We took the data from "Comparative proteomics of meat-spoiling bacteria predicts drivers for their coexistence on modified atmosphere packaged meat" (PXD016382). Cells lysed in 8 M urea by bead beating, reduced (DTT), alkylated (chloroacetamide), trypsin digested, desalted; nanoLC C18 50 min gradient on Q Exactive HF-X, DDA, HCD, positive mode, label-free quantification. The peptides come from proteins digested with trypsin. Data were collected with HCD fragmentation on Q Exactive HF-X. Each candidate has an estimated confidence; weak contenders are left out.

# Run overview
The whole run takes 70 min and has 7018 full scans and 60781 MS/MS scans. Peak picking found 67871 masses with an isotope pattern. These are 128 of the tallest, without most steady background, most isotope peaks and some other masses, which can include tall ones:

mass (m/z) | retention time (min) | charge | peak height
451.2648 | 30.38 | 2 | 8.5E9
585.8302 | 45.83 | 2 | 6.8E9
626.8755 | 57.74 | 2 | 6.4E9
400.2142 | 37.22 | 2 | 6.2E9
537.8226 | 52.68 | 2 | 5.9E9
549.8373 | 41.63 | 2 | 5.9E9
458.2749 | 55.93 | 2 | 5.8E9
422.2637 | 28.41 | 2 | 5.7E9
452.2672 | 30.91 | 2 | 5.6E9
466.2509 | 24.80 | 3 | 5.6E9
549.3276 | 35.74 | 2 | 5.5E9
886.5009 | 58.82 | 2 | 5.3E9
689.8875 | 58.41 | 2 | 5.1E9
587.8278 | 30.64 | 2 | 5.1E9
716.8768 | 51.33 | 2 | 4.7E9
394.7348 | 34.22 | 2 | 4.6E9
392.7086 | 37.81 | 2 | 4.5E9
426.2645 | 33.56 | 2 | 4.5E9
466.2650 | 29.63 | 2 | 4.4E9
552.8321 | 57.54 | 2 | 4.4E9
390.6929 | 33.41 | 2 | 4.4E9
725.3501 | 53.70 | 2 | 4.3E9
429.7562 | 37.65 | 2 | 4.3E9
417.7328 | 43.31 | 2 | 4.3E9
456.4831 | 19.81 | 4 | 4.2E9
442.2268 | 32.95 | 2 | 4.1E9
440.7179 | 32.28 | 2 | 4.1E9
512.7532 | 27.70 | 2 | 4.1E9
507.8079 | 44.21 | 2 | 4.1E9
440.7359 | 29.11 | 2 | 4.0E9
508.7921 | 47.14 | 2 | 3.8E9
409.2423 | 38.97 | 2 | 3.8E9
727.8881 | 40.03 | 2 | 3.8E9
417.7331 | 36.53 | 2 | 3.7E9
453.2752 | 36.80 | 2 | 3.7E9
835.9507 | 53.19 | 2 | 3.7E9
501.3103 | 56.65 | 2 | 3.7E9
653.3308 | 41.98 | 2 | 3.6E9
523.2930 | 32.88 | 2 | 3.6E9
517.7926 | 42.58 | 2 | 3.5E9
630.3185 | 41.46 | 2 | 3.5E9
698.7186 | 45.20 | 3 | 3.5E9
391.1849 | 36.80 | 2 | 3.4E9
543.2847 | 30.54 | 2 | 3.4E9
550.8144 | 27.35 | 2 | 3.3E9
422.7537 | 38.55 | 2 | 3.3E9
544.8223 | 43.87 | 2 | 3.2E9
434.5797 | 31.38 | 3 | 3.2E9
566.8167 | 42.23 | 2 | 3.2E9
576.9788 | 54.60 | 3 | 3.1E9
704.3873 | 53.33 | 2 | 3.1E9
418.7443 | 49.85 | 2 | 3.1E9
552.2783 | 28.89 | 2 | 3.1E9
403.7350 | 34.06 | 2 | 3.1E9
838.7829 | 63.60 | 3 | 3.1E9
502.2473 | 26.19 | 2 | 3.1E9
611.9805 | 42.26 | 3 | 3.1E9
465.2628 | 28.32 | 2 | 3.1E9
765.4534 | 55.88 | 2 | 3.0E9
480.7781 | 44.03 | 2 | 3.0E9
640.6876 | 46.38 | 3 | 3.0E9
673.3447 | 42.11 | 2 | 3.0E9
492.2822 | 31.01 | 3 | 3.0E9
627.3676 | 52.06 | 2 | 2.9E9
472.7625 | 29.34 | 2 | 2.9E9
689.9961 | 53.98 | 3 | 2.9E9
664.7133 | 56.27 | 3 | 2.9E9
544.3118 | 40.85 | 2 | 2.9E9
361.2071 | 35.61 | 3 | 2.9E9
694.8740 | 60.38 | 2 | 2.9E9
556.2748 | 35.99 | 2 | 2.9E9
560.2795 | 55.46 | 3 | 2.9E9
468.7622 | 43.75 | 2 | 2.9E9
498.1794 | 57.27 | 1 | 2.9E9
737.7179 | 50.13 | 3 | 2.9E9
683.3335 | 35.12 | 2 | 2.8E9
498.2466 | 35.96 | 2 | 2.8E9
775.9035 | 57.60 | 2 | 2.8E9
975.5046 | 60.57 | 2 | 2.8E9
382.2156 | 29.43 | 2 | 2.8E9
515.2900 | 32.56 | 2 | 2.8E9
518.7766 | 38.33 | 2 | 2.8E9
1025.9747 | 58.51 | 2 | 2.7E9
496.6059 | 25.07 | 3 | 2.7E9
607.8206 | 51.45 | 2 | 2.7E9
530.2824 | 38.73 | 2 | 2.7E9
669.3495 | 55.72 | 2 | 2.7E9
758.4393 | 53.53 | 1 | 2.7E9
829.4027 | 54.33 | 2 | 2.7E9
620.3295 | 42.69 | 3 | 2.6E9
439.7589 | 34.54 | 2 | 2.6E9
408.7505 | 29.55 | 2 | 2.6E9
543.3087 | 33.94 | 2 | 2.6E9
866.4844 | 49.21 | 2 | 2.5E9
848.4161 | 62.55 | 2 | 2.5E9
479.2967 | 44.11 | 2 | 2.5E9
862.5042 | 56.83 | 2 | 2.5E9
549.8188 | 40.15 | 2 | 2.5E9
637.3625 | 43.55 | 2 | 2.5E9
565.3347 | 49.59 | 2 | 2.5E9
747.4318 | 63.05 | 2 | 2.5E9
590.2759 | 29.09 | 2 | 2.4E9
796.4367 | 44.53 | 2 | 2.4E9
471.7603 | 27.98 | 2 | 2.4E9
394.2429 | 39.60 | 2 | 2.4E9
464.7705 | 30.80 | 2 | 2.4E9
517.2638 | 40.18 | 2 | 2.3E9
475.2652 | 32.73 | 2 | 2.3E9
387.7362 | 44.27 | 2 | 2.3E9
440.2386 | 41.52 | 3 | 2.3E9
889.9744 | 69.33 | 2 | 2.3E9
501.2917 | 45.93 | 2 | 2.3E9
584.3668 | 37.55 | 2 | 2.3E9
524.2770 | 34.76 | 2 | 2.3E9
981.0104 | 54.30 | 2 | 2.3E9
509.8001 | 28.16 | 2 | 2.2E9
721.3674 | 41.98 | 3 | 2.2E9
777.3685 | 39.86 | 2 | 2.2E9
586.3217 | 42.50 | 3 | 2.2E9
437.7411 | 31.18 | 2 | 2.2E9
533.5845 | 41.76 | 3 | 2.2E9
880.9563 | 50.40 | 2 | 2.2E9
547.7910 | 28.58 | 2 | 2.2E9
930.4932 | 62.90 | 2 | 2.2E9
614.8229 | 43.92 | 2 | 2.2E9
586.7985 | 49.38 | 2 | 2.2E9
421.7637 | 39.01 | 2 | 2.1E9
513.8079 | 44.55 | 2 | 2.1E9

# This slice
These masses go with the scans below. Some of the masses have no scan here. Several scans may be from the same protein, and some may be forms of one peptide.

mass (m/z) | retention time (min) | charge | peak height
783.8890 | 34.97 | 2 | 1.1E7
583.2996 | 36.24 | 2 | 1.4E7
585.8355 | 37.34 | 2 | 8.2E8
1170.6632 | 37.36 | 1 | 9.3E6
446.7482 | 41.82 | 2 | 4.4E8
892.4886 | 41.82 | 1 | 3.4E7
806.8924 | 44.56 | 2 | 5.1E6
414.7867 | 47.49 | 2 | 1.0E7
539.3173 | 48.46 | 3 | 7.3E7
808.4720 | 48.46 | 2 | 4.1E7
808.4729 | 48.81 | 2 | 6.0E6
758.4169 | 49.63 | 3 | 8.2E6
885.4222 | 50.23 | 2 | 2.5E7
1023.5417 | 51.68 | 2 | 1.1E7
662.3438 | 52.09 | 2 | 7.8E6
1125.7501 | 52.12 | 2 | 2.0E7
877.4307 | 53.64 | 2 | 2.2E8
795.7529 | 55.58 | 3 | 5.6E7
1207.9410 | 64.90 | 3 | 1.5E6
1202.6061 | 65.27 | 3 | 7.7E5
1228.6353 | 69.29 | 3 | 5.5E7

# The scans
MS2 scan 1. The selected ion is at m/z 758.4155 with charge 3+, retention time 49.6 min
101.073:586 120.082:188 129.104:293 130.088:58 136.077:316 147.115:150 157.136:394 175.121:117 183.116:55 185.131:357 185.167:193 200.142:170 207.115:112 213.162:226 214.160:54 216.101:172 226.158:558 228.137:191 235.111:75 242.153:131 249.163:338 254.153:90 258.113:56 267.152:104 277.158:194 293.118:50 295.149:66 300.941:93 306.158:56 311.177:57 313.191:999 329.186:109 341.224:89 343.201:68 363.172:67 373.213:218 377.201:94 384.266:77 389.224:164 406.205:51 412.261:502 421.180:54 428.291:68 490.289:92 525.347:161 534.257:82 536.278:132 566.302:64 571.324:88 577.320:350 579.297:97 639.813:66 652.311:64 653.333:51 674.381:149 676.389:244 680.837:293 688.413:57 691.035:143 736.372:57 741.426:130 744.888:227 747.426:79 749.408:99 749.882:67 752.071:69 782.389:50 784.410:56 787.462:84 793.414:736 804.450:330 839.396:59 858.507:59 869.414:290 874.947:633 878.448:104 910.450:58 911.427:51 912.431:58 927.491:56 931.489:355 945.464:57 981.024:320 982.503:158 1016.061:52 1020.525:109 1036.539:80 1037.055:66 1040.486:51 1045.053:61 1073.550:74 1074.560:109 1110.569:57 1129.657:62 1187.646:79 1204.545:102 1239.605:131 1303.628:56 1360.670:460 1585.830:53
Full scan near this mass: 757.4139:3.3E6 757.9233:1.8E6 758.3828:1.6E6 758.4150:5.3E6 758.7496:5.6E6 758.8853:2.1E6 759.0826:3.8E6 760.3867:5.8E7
Best hit: ALQVIYPKPNESEGAVSIAMR [confident, 99%]
Annotated peaks:
101.073  Q immonium
136.077  Y immonium
157.136  a2
175.121  y1
185.131  b2
185.167  internal VI-28
200.142  internal QV-28
213.162  internal VI
214.160  internal LQ-28
226.158  internal PK
228.137  internal QV
242.153  internal LQ
249.163  internal IY-28
258.113  internal EGA
277.158  internal IY
313.191  b3
341.224  internal LQV
377.201  y3
384.266  a4
389.224  internal YPK
412.261  b4
490.289  y4
525.347  b5
566.302  internal PKPNE
577.320  y5
653.333  internal PKPNES
676.389  y6
680.837  y13(2+)
688.413  b6
736.372  y14-17(2+)
744.888  y14(2+)
747.426  y7
784.410  y15-18(2+)
793.414  y15(2+)
804.450  y8
874.947  y16(2+)
931.489  y17(2+)
981.024  y18(2+)
1020.525  y10
1036.539  y19-17(2+)
1045.053  y19(2+)
1360.670  y13
1585.830  y15

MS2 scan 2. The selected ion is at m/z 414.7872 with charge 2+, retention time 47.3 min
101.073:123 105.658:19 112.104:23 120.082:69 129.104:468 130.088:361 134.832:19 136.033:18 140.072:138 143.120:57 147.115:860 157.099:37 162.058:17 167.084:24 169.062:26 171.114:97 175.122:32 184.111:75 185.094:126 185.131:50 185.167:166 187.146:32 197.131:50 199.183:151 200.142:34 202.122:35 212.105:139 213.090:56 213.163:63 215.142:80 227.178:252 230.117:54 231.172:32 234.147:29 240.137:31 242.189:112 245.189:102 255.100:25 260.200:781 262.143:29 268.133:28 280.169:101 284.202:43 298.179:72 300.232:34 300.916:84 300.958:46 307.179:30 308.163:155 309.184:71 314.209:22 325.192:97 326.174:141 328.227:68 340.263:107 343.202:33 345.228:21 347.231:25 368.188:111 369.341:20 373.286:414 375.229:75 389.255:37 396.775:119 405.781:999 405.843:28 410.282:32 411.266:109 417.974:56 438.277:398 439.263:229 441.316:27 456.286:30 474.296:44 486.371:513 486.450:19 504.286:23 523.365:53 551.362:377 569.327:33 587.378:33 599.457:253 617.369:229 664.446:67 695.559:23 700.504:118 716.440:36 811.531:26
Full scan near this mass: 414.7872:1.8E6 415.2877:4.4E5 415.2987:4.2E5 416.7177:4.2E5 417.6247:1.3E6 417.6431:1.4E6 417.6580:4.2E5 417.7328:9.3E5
Best hit: QTILILK [confident, 99%]
Annotated peaks:
101.073  a1
129.104  y1-18
130.088  y1-17
147.115  y1
187.146  internal TI-28
197.131  internal TI-18
199.183  internal IL-28
202.122  a2
212.105  b2-18
213.090  b2-17
215.142  internal TI
227.178  internal IL
230.117  b2
242.189  y2-18
260.200  y2
300.232  y5(2+)
325.192  b3-18
326.174  b3-17
328.227  internal TIL
340.263  internal ILI
343.202  b3
373.286  y3
405.781  precursor-18(2+)
438.277  b4-18
439.263  b4-17
456.286  b4
486.371  y4
551.362  b5-18
599.457  y5
664.446  b6-18
700.504  y6

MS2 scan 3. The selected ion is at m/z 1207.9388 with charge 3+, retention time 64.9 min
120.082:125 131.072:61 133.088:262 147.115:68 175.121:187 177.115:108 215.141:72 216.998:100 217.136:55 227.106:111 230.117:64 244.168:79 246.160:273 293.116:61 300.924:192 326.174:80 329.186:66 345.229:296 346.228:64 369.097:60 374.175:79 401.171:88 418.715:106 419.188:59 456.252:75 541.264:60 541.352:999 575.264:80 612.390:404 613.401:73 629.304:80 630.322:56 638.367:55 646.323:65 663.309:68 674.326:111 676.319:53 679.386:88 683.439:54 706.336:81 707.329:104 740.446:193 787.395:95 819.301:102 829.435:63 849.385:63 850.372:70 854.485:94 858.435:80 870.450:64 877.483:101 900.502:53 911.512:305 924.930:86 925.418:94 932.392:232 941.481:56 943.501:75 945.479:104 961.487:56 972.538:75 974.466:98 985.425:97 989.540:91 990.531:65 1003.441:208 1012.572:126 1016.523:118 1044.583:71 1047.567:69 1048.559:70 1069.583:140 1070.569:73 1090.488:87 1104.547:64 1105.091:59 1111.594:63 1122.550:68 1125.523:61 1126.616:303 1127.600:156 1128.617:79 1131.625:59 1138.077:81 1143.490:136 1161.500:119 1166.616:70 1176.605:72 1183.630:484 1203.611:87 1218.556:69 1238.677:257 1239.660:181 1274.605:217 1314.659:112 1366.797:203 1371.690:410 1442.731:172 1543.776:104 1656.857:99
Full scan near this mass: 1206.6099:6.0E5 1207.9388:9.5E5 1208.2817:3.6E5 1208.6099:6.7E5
Best hit: AAEESSEDIASAISGADM[+15.9949]IVITAGMGGGTGNGAAPVVAR at M+2 [probable, 90%]
Annotated peaks:
175.121  y1
215.141  internal IT
230.117  internal ASA
246.160  y2
329.186  internal AISG
345.229  y3
401.171  b4
456.252  y10(2+)
541.352  y5
612.390  y6
740.446  y8
819.301  b8
854.485  y9
911.512  y10
932.392  b9
985.425  b10-18
1003.441  b10
1012.572  y11
1069.583  y12
1126.616  y13
1143.490  b12-18
1161.500  b12
1166.616  y14-17
1183.630  y14
1274.605  b13
1314.659  y15
1371.690  y16
1442.731  y17
1543.776  y18
1656.857  y19

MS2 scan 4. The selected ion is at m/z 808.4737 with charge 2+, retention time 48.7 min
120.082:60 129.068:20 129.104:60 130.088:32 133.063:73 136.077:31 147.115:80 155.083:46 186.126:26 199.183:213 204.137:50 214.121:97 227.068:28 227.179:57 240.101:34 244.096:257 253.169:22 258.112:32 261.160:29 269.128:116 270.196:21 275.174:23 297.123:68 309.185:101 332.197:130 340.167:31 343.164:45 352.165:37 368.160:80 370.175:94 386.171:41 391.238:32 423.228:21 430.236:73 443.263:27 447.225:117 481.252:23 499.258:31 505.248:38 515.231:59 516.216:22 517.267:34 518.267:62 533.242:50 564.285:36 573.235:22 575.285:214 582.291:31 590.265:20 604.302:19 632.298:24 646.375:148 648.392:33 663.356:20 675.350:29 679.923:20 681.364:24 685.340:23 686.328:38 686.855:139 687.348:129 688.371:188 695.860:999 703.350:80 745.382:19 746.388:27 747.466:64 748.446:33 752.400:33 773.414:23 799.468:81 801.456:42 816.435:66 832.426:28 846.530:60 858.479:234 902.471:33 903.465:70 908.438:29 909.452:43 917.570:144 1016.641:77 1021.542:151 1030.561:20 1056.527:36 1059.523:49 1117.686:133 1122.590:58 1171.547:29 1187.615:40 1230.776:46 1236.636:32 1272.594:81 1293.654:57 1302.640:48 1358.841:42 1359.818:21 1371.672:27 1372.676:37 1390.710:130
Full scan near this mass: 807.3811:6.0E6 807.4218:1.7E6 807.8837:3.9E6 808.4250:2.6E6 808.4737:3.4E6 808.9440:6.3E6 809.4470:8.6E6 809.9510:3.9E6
Best hit: EQGALTVAVVTRPFK [confident, 99%]
Annotated peaks:
120.082  F immonium
129.104  y1-18
130.088  y1-17
147.115  y1
240.101  b2-18
258.112  b2
297.123  b3-18
368.160  b4-18
386.171  b4
391.238  y3
481.252  b5-18
499.258  b5
582.291  b6-18
648.392  y5
679.923  y13(2+)
681.364  b7-18
747.466  y6
752.400  b8-18
799.468  precursor-18(2+)
846.530  y7
917.570  y8
1016.641  y9
1117.686  y10
1230.776  y11
1358.841  y13
Likely interfering peptide: DQVTDFYLDSPGEK (2+), giving b2 244.096, b3 343.164, y4 430.236, y5 517.267, y6 632.298, y7 745.382

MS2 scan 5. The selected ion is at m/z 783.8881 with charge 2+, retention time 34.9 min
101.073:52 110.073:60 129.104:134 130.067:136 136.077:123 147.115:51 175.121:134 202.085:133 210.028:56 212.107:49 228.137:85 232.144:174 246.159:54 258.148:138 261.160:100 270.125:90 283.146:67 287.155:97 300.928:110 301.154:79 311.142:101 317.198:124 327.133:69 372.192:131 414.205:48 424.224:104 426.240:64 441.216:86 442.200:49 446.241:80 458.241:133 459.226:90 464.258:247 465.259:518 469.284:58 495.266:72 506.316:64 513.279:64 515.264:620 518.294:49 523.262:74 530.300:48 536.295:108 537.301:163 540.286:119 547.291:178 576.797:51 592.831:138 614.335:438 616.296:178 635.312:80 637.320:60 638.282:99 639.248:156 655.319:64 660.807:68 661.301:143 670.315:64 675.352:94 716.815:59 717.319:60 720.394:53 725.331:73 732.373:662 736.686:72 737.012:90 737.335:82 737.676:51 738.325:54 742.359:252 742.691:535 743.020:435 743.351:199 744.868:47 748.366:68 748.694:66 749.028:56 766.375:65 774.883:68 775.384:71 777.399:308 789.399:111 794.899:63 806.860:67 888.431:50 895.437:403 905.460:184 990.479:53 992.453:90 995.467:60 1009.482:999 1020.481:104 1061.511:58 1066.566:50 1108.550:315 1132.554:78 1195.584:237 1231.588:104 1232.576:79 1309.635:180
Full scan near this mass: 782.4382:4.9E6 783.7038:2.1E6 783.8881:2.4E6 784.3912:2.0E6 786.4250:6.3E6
Best hit: SGINSVNYGQTEAAR [confident, 99%]
Annotated peaks:
101.073  Q immonium
136.077  Y immonium
175.121  y1
246.159  y2
258.148  b3
283.146  internal NSV-18
301.154  internal NSV
317.198  y3
372.192  b4
441.216  b5-18
442.200  b5-17
446.241  y4
459.226  b5
540.286  b6-18
547.291  y5
655.319  y12(2+)
675.352  y6
732.373  y7
774.883  precursor-18(2+)
775.384  precursor-18(2+) iso1
895.437  y8
992.453  y9-17
1009.482  y9
1020.481  b10
1108.550  y10
1195.584  y11
1232.576  b12-18
1309.635  y12

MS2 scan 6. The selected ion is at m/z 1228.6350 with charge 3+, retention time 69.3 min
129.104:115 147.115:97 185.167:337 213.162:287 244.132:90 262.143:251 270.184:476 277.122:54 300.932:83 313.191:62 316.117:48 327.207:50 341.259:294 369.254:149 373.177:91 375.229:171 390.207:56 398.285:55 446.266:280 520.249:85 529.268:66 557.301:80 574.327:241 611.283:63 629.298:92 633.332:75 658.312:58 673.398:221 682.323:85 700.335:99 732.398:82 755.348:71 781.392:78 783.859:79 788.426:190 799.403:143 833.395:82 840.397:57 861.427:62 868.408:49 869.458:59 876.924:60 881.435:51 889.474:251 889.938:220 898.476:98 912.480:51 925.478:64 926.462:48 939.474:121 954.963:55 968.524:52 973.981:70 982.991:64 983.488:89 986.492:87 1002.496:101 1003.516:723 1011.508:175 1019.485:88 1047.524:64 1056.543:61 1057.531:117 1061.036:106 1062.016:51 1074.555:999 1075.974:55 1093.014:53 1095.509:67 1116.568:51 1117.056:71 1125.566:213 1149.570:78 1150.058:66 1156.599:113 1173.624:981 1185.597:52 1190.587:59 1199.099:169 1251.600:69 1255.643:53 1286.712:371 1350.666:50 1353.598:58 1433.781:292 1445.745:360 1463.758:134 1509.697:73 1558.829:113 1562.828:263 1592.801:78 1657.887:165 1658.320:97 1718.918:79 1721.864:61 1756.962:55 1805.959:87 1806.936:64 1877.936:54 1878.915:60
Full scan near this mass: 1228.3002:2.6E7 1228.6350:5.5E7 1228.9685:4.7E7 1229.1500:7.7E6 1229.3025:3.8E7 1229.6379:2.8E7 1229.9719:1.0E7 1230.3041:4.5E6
Best hit: VIGVGGGGSNAVNHMIEEGVSGVEFIVANTDVQALDK at M+1 [confident, 99%]
Annotated peaks:
129.104  y1-18
147.115  y1
185.167  a2
213.162  b2
244.132  y2-18
262.143  y2
270.184  b3
277.122  internal EF
313.191  internal QAL
316.117  internal EEG
327.207  internal IGVG
341.259  a4
369.254  b4
373.177  internal EGVS
375.229  y3
390.207  internal EFI
446.266  y4
529.268  y10-17(2+)
557.301  y5-17
574.327  y5
673.398  y6
781.392  b10-17
788.426  y7
861.427  b18(2+)
869.458  b11
889.474  y8
889.938  b19(2+)
939.474  b20(2+)
968.524  b12
973.981  b21-18(2+)
982.991  b21(2+)
983.488  b21(2+) iso1
986.492  y9-17
1002.496  b22-18(2+)
1003.516  y9
1011.508  b22(2+)
1056.543  y10-18
1057.531  y10-17
1061.036  b23(2+)
1074.555  y10
1117.056  b24-17(2+)
1125.566  b24(2+)
1156.599  y11-17
1173.624  y11
1190.587  b25-17(2+)
1199.099  b25(2+)
1255.643  b26(2+)
1286.712  y12
1350.666  b15
1433.781  y13
1445.745  b16-18
1463.758  b16
1562.828  y14
1592.801  b17
1718.918  y16
1721.864  b18
1805.959  y17
1877.936  b20

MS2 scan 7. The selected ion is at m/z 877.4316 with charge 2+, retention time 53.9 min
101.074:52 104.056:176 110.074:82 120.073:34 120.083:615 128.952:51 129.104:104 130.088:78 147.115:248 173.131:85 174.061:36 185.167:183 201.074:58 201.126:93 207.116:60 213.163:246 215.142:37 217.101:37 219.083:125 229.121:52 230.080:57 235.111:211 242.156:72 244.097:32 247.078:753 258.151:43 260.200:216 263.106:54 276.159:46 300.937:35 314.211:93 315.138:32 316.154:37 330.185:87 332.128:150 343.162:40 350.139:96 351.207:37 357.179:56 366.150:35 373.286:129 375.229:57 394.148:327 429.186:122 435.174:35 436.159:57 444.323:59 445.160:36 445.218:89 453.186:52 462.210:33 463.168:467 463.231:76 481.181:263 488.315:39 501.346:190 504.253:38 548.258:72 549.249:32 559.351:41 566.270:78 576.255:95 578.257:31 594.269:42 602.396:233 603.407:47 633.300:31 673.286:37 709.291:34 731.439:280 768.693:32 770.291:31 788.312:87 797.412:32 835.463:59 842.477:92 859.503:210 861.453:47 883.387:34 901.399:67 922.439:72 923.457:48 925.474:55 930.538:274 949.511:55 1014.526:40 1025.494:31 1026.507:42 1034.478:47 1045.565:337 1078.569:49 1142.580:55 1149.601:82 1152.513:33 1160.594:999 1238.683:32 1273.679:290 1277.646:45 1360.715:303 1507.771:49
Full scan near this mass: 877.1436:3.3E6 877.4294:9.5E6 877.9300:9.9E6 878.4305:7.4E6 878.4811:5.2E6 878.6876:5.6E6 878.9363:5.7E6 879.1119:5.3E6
Best hit: MDFSIDDAQETGAIIK [confident, 99%]
Annotated peaks:
104.056  M immonium
120.083  F immonium
129.104  y1-18
130.088  y1-17
147.115  y1
173.131  internal SI-28
201.126  internal SI
207.116  internal FS-28
217.101  internal FS-18
219.083  a2
229.121  internal ID
235.111  internal FS
247.078  b2
260.200  y2
263.106  internal DF
316.154  internal SID
332.128  internal DFS-18
350.139  internal DFS
366.150  a3
373.286  y3
394.148  b3
444.323  y4
453.186  a4
463.168  b4-18
481.181  b4
501.346  y5
566.270  a5
576.255  b5-18
594.269  b5
602.396  y6
709.291  b6
731.439  y7
842.477  y8-17
859.503  y8
930.538  y9
1045.565  y10
1142.580  y11-18
1160.594  y11
1273.679  y12
1360.715  y13
1507.771  y14

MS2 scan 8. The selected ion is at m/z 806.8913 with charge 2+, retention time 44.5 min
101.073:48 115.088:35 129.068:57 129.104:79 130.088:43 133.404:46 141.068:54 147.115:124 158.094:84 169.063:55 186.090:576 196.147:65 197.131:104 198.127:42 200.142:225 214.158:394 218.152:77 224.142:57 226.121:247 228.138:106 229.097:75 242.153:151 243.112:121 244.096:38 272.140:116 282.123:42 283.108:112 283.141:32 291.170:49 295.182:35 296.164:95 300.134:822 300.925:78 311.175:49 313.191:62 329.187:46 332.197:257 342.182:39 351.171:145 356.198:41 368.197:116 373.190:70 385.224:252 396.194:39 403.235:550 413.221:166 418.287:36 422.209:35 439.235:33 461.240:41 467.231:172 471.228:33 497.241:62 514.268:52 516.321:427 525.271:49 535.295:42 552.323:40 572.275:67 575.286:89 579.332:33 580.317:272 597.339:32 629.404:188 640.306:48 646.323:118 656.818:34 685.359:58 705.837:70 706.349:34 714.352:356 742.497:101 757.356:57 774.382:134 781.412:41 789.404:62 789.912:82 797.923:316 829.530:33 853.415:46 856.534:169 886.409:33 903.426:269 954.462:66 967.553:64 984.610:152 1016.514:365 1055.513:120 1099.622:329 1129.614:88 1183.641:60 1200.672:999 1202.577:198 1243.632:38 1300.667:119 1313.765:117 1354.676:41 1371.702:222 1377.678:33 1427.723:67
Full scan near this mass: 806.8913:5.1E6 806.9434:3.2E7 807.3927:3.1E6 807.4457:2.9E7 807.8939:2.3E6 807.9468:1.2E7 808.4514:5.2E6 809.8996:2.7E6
Best hit: NAPQFTTNVDSFSGK [confident, 99%]
Annotated peaks:
101.073  Q immonium
129.104  y1-18
130.088  y1-17
147.115  y1
158.094  a2
169.063  b2-17
186.090  b2
283.141  b3
291.170  y3
525.271  y5
640.306  y6
656.818  y12-18(2+)
705.837  y13-17(2+)
714.352  y13(2+)
853.415  y8
954.462  y9
1055.513  y10
1202.577  y11
Likely interfering peptide: QIAGNILEQANNEAK (2+), giving y2 218.152, b2 242.153, b3 313.191, y4 461.240, y5 575.286, b6 597.339, y6 646.323, y7 774.382, y8 903.426, y9 1016.514, y12 1300.667, y13 1371.702

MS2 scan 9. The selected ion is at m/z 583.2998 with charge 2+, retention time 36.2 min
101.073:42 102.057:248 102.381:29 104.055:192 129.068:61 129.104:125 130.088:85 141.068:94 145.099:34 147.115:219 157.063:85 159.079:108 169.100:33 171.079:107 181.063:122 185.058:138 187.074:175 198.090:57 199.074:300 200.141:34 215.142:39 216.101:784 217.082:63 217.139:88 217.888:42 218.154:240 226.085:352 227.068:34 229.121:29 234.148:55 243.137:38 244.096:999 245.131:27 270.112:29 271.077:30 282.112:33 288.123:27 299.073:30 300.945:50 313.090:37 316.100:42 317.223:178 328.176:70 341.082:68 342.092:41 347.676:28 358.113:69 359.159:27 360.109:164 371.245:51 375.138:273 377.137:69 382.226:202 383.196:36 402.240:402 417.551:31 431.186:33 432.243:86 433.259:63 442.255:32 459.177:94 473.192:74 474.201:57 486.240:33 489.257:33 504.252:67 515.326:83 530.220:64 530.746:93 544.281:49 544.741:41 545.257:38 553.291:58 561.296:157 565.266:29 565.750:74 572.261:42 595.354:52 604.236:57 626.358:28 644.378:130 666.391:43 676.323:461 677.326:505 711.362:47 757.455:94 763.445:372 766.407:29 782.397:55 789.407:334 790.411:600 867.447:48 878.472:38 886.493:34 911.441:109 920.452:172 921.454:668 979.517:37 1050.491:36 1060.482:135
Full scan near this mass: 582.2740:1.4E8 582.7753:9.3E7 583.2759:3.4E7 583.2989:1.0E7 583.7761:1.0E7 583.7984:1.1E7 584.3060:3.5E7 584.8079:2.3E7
Best hit: ADTDPAYTAIK [probable, 85%]
Annotated peaks:
129.104  y1-18
130.088  y1-17
147.115  y1
159.079  a2
187.074  b2
270.112  b3-18
288.123  b3
382.226  y7(2+)
595.354  y5
666.391  y6
763.445  y7
878.472  y8
979.517  y9

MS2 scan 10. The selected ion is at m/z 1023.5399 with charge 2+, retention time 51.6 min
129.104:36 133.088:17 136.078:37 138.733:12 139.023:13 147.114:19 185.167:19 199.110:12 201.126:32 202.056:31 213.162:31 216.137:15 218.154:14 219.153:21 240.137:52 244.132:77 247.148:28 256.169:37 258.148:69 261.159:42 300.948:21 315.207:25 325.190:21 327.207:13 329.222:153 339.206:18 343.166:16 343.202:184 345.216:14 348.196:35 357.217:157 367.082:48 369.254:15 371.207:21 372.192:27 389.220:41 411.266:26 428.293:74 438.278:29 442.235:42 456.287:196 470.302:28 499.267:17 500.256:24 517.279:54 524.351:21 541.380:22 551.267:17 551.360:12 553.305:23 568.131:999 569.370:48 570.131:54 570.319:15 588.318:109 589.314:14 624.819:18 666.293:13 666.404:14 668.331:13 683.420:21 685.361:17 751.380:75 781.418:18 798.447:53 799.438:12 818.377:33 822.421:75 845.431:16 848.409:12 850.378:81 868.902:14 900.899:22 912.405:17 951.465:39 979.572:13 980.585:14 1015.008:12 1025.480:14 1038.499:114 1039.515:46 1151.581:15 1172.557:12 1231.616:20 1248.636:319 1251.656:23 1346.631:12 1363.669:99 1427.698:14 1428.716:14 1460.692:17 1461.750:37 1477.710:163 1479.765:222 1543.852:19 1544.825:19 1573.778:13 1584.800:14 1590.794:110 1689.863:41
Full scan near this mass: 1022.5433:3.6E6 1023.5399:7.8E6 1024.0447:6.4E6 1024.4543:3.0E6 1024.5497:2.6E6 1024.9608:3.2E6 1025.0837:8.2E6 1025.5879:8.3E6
Best hit: ISGVVLNDPISEAYAQQNK [confident, 99%]
Annotated peaks:
129.104  y1-18
136.078  Y immonium
147.114  y1
185.167  internal VL-28
201.126  b2
213.162  internal VL
240.137  b3-18
244.132  y2-17
256.169  internal GVV
258.148  b3
261.159  y2
327.207  internal VLN
329.222  a4
339.206  b4-18
343.166  internal LND
343.202  internal SGVV
357.217  b4
369.254  internal GVVL
371.207  y3-18
372.192  y3-17
389.220  y3
428.293  a5
438.278  b5-18
442.235  internal VLND
456.287  b5
499.267  y4-18
500.256  y4-17
517.279  y4
541.380  a6
551.360  b6-18
569.370  b6
588.318  y5
624.819  y11(2+)
683.420  b7
751.380  y6
781.418  b8-17
798.447  b8
822.421  y7
845.431  y15(2+)
951.465  y8
1038.499  y9
1151.581  y10
1231.616  y11-17
1248.636  y11
1346.631  y12-17
1363.669  y12
1460.692  y13-17
1477.710  y13
1573.778  y14-17
1590.794  y14
1689.863  y15

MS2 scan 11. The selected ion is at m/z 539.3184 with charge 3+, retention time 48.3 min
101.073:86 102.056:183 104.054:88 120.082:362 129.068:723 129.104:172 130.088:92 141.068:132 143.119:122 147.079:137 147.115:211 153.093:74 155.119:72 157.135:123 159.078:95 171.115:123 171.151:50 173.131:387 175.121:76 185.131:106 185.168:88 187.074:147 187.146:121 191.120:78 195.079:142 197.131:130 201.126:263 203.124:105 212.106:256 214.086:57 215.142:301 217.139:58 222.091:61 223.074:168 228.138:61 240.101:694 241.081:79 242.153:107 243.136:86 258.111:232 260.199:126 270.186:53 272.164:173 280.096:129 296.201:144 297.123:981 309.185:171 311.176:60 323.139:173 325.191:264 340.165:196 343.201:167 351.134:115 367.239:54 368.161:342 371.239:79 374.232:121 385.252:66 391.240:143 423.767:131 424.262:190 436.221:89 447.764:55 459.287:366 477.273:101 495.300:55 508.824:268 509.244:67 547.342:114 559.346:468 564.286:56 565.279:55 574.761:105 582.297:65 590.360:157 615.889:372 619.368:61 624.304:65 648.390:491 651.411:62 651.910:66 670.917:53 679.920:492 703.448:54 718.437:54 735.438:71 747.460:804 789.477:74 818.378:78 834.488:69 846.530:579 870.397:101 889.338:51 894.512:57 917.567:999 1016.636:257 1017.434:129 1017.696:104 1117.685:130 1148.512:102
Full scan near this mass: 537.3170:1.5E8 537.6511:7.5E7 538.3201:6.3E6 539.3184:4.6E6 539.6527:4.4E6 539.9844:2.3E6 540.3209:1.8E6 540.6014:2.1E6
The same neutral mass as scan 4, in a different charge state and at about the same time. Recurring here: that scan's y3, y5, y6, y7, y8, y9, y10 and y13(2+).
Best hit: EQGALTVAVVTRPFK [confident, 99%]
Annotated peaks:
101.073  Q immonium
102.056  a1
120.082  F immonium
129.068  internal GA
129.104  y1-18
130.088  y1-17
143.119  internal VA-28
147.115  y1
157.135  internal AL-28
171.115  internal VA
173.131  internal TV-28
185.131  internal AL
187.146  internal LT-28
197.131  internal LT-18
201.126  internal TV
215.142  internal LT
240.101  b2-18
241.081  b2-17
242.153  internal GAL
258.111  b2
270.186  internal VAV
272.164  internal TVA
297.123  b3-18
343.201  internal GALT
368.161  b4-18
374.232  y6(2+)
385.252  internal ALTV
391.240  y3
423.767  y7(2+)
459.287  y8(2+)
508.824  y9(2+)
547.342  y4
559.346  y10(2+)
582.297  b6-18
615.889  y11(2+)
648.390  y5
651.411  y12(2+)
651.910  y12(2+) iso1
670.917  y13-18(2+)
679.920  y13(2+)
735.438  y14-17(2+)
747.460  y6
846.530  y7
917.567  y8
1016.636  y9
1117.685  y10

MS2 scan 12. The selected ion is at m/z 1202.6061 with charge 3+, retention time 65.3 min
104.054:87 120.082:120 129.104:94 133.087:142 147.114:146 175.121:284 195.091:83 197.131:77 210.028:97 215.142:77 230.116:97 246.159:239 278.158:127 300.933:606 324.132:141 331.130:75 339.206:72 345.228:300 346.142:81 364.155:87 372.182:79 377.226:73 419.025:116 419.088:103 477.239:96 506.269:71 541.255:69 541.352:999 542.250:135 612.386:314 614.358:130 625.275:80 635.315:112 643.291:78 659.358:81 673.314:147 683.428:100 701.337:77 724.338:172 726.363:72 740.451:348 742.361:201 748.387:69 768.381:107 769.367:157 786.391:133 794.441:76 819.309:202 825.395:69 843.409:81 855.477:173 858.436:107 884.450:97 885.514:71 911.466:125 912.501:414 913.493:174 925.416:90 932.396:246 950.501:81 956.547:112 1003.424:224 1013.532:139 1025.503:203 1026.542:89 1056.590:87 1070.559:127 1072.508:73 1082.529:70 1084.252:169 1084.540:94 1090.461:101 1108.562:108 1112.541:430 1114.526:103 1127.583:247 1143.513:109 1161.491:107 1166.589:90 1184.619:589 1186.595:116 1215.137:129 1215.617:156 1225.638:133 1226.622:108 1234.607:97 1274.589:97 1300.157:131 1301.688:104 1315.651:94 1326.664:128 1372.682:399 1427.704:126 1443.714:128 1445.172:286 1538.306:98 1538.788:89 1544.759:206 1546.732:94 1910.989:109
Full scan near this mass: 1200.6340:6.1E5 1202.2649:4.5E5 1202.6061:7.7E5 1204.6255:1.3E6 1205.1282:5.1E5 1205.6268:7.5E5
Best hit: AAEESSEDIASAISGADMIVITAGMGGGTGN[+0.9840]GAAPVVAR at M+1 [probable, 90%]
Annotated peaks:
104.054  M immonium
175.121  y1
197.131  internal PV
215.142  internal IT
230.116  internal ASA
246.159  y2
331.130  internal SGAD
339.206  internal AAPV
345.228  y3
541.352  y5
612.386  y6
683.428  y7
740.451  y8
819.309  b8
855.477  y9
912.501  y10
932.396  b9
1003.424  b10
1013.532  y11
1070.559  y12
1090.461  b11
1127.583  y13
1143.513  b12-18
1161.491  b12
1166.589  y14-18
1184.619  y14
1274.589  b13
1301.688  y29(2+)
1315.651  y15
1372.682  y16
1443.714  y17
1544.759  y18

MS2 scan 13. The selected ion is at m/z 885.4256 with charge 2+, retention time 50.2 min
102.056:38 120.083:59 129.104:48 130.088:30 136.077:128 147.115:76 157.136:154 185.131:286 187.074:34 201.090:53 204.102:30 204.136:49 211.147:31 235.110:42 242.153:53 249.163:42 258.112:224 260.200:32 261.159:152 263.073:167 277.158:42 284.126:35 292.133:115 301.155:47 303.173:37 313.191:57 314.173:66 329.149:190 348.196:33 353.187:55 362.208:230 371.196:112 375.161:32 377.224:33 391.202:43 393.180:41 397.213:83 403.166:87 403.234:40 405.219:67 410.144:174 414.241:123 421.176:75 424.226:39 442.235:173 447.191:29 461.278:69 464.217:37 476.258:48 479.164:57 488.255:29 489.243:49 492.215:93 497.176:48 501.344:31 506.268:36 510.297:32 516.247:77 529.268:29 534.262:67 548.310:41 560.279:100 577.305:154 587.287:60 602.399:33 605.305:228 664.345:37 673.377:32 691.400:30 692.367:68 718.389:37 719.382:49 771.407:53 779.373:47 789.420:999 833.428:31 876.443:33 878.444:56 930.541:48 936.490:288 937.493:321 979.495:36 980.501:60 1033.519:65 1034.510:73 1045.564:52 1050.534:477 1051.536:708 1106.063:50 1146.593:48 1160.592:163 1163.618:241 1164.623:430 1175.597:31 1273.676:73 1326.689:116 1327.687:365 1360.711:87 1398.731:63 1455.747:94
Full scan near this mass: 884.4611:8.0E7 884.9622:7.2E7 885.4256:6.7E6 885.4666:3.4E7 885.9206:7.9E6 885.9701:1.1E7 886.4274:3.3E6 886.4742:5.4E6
Relative to scan 7, this peptide measures about 15.99 Da heavier. Shared peaks include scan 7's y2, y5, y6, y9, y10, y11, y12 and y13. Moved by the same mass: scan 7's b2 to 263.073, b3 to 410.144, b4 to 497.176.
Best hit: M[+15.9949]DFSIDDAQETGAIIK [probable, 90%]
Annotated peaks:
102.056  E immonium
120.083  F immonium
129.104  y1-18
130.088  y1-17
147.115  y1
260.200  y2
263.073  b2
410.144  b3
479.164  b4-18
497.176  b4
501.344  y5
602.399  y6
930.541  y9
1045.564  y10
1160.592  y11
1273.676  y12
1360.711  y13
Likely interfering peptide: LAEGAYINFPSGSVTGGK (2+), giving b2 185.131, y2 204.136, y3 261.159, b3 314.173, y4 362.208, b4 371.196, b5 442.235, y5 461.278, y6 548.310, b6 605.305, y8 692.367, b7 718.389, y9 789.420, y10 936.490, b9 979.495, y11 1050.534, y12 1163.618, y13 1326.689

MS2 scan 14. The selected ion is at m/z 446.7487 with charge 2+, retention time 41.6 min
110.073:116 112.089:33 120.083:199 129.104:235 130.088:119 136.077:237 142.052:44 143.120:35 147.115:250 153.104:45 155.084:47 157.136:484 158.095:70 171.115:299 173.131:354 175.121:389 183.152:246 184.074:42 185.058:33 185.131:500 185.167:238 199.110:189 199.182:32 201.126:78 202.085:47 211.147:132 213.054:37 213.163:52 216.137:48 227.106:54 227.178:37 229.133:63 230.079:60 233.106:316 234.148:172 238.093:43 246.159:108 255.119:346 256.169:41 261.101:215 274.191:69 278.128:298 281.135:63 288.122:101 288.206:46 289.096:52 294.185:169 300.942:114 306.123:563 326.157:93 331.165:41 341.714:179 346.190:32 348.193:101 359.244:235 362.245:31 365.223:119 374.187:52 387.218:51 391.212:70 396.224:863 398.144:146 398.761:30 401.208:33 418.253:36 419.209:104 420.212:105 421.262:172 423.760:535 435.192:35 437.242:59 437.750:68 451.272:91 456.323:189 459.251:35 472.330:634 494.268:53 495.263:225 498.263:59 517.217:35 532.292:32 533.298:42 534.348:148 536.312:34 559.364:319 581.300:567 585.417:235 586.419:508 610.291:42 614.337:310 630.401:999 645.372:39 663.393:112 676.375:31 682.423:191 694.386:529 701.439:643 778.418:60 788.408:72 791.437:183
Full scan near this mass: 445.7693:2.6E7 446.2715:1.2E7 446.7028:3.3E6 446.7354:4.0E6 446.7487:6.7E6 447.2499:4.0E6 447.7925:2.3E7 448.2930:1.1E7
Best hit: TPLSEAFK [confident, 99%]
Annotated peaks:
120.083  F immonium
129.104  y1-18
130.088  y1-17
147.115  y1
171.115  a2
199.110  b2
288.122  internal SEA
294.185  y2
348.193  y3-17
365.223  y3
387.218  y7-18(2+)
396.224  y7(2+)
401.208  internal LSEA
435.192  internal SEAF
494.268  y4
498.263  internal PLSEA
581.300  y5
676.375  y6-18
694.386  y6
791.437  y7
Likely interfering peptide: NDELFVR (2+), giving y1 175.121, b2 230.079, y2 274.191, y3 421.262, y4 534.348, y5 663.393, y6 778.418

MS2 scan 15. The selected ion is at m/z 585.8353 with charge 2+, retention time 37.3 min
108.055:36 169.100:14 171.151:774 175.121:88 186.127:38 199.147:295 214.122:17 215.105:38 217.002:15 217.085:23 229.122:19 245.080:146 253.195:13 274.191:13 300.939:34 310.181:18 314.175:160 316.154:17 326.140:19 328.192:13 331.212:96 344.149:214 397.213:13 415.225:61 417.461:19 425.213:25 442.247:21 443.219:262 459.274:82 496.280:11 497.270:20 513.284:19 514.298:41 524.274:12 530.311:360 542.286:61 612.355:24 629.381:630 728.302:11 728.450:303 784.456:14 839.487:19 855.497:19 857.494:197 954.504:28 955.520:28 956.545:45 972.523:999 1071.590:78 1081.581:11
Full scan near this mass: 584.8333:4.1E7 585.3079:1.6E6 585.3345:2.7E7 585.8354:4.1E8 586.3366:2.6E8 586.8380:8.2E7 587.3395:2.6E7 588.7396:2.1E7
Best hit: VVDEVVAQGVR [confident, 99%]
Annotated peaks:
171.151  a2
175.121  y1
199.147  b2
215.105  internal VD
217.085  internal DE-28
229.122  internal EV
245.080  internal DE
274.191  y2
310.181  internal EVV-18
314.175  b3
326.140  internal VDE-18
328.192  internal EVV
331.212  y3
344.149  internal VDE
415.225  a4
425.213  b4-18
442.247  y4-17
443.219  b4
459.274  y4
513.284  y5-17
514.298  a5
524.274  b5-18
530.311  y5
542.286  b5
612.355  y6-17
629.381  y6
728.450  y7
839.487  y8-18
857.494  y8
954.504  y9-18
972.523  y9
1071.590  y10

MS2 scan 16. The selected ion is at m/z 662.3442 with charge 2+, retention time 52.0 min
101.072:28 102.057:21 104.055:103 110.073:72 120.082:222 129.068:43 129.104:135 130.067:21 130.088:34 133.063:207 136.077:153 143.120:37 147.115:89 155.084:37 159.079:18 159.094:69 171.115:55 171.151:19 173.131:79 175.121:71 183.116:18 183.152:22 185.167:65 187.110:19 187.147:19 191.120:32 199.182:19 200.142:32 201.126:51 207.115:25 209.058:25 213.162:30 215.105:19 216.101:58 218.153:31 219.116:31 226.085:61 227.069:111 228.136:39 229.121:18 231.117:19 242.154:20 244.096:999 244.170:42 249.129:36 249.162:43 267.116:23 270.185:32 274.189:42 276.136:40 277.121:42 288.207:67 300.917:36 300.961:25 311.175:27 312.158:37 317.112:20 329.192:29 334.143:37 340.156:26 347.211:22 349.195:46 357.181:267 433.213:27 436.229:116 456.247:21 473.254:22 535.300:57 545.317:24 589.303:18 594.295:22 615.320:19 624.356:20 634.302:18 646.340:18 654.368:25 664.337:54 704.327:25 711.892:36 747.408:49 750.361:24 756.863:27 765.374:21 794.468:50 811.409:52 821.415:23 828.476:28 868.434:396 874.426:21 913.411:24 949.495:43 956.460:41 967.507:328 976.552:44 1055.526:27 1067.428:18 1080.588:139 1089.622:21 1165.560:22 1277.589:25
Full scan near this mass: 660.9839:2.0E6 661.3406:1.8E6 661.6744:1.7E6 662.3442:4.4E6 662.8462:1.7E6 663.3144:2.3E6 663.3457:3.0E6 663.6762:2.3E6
Best hit: DQIVGFEVSMAK [confident, 99%]
Annotated peaks:
101.072  Q immonium
102.057  E immonium
104.055  M immonium
120.082  F immonium
129.104  y1-18
130.088  y1-17
147.115  y1
185.167  internal IV-28
187.110  internal VS
200.142  y2-18
201.126  y2-17
213.162  internal IV
216.101  a2
218.153  y2
226.085  b2-18
227.069  b2-17
229.121  internal EV
242.154  internal QI
244.096  b2
249.129  internal FE-28
270.185  internal IVG
277.121  internal FE
334.143  internal GFE
340.156  b3-17
349.195  y3
357.181  b3
433.213  internal VGFE
436.229  y4
456.247  b4
535.300  y5
664.337  y6
811.409  y7
868.434  y8
949.495  y9-18
967.507  y9
1080.588  y10

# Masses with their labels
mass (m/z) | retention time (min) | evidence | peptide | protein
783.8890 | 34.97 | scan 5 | SGINSVNYGQTEAAR | ABC transporter substrate-binding protein/permease (A0ABS7V4T5)
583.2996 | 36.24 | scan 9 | ADTDPAYTAIK | ABC transporter substrate-binding protein/permease (A0ABS7V4T5)
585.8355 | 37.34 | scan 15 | VVDEVVAQGVR | ftsZ
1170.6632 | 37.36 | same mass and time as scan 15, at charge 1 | VVDEVVAQGVR | ftsZ
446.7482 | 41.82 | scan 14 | TPLSEAFK | ftsZ
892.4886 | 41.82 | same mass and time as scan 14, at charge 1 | TPLSEAFK | ftsZ
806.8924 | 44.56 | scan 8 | NAPQFTTNVDSFSGK | ABC transporter substrate-binding protein/permease (A0ABS7V4T5)
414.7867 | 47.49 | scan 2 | QTILILK | ABC transporter substrate-binding protein/permease (A0ABS7V4T5)
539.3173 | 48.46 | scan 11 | EQGALTVAVVTRPFK | ftsZ
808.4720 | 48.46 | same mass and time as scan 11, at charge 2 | EQGALTVAVVTRPFK | ftsZ
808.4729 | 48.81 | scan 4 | EQGALTVAVVTRPFK | ftsZ
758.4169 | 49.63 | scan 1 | ALQVIYPKPNESEGAVSIAMR | ABC transporter substrate-binding protein/permease (A0ABS7V4T5)
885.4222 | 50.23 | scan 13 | M[+15.9949]DFSIDDAQETGAIIK | ftsZ
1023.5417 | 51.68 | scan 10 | ISGVVLNDPISEAYAQQNK | ABC transporter substrate-binding protein/permease (A0ABS7V4T5)
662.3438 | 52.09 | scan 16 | DQIVGFEVSMAK | ABC transporter substrate-binding protein/permease (A0ABS7V4T5)
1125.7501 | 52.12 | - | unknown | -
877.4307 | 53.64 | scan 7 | MDFSIDDAQETGAIIK | ftsZ
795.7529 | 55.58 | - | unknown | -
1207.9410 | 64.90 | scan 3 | AAEESSEDIASAISGADM[+15.9949]IVITAGMGGGTGNGAAPVVAR at M+2 | ftsZ
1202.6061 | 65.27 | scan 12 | AAEESSEDIASAISGADMIVITAGMGGGTGN[+0.9840]GAAPVVAR at M+1 | ftsZ
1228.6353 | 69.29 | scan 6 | VIGVGGGGSNAVNHMIEEGVSGVEFIVANTDVQALDK at M+1 | ftsZ

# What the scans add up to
- Scans 1, 2, 5, 8, 9, 10 and 16: 7 peptides of ABC transporter substrate-binding protein/permease (KIJ07_08450, A0ABS7V4T5). These scans cover residues 33-43, 69-80, 137-143, 145-159, 200-239 and 381-395 of its 491 residues.
- Scans 3, 4, 6, 7, 11, 12, 13, 14 and 15: 6 peptides of Cell division protein FtsZ (ftsZ, A0AB35FYJ2). These scans cover residues 1-53, 82-120, 124-138 and 178-196 of its 434 residues.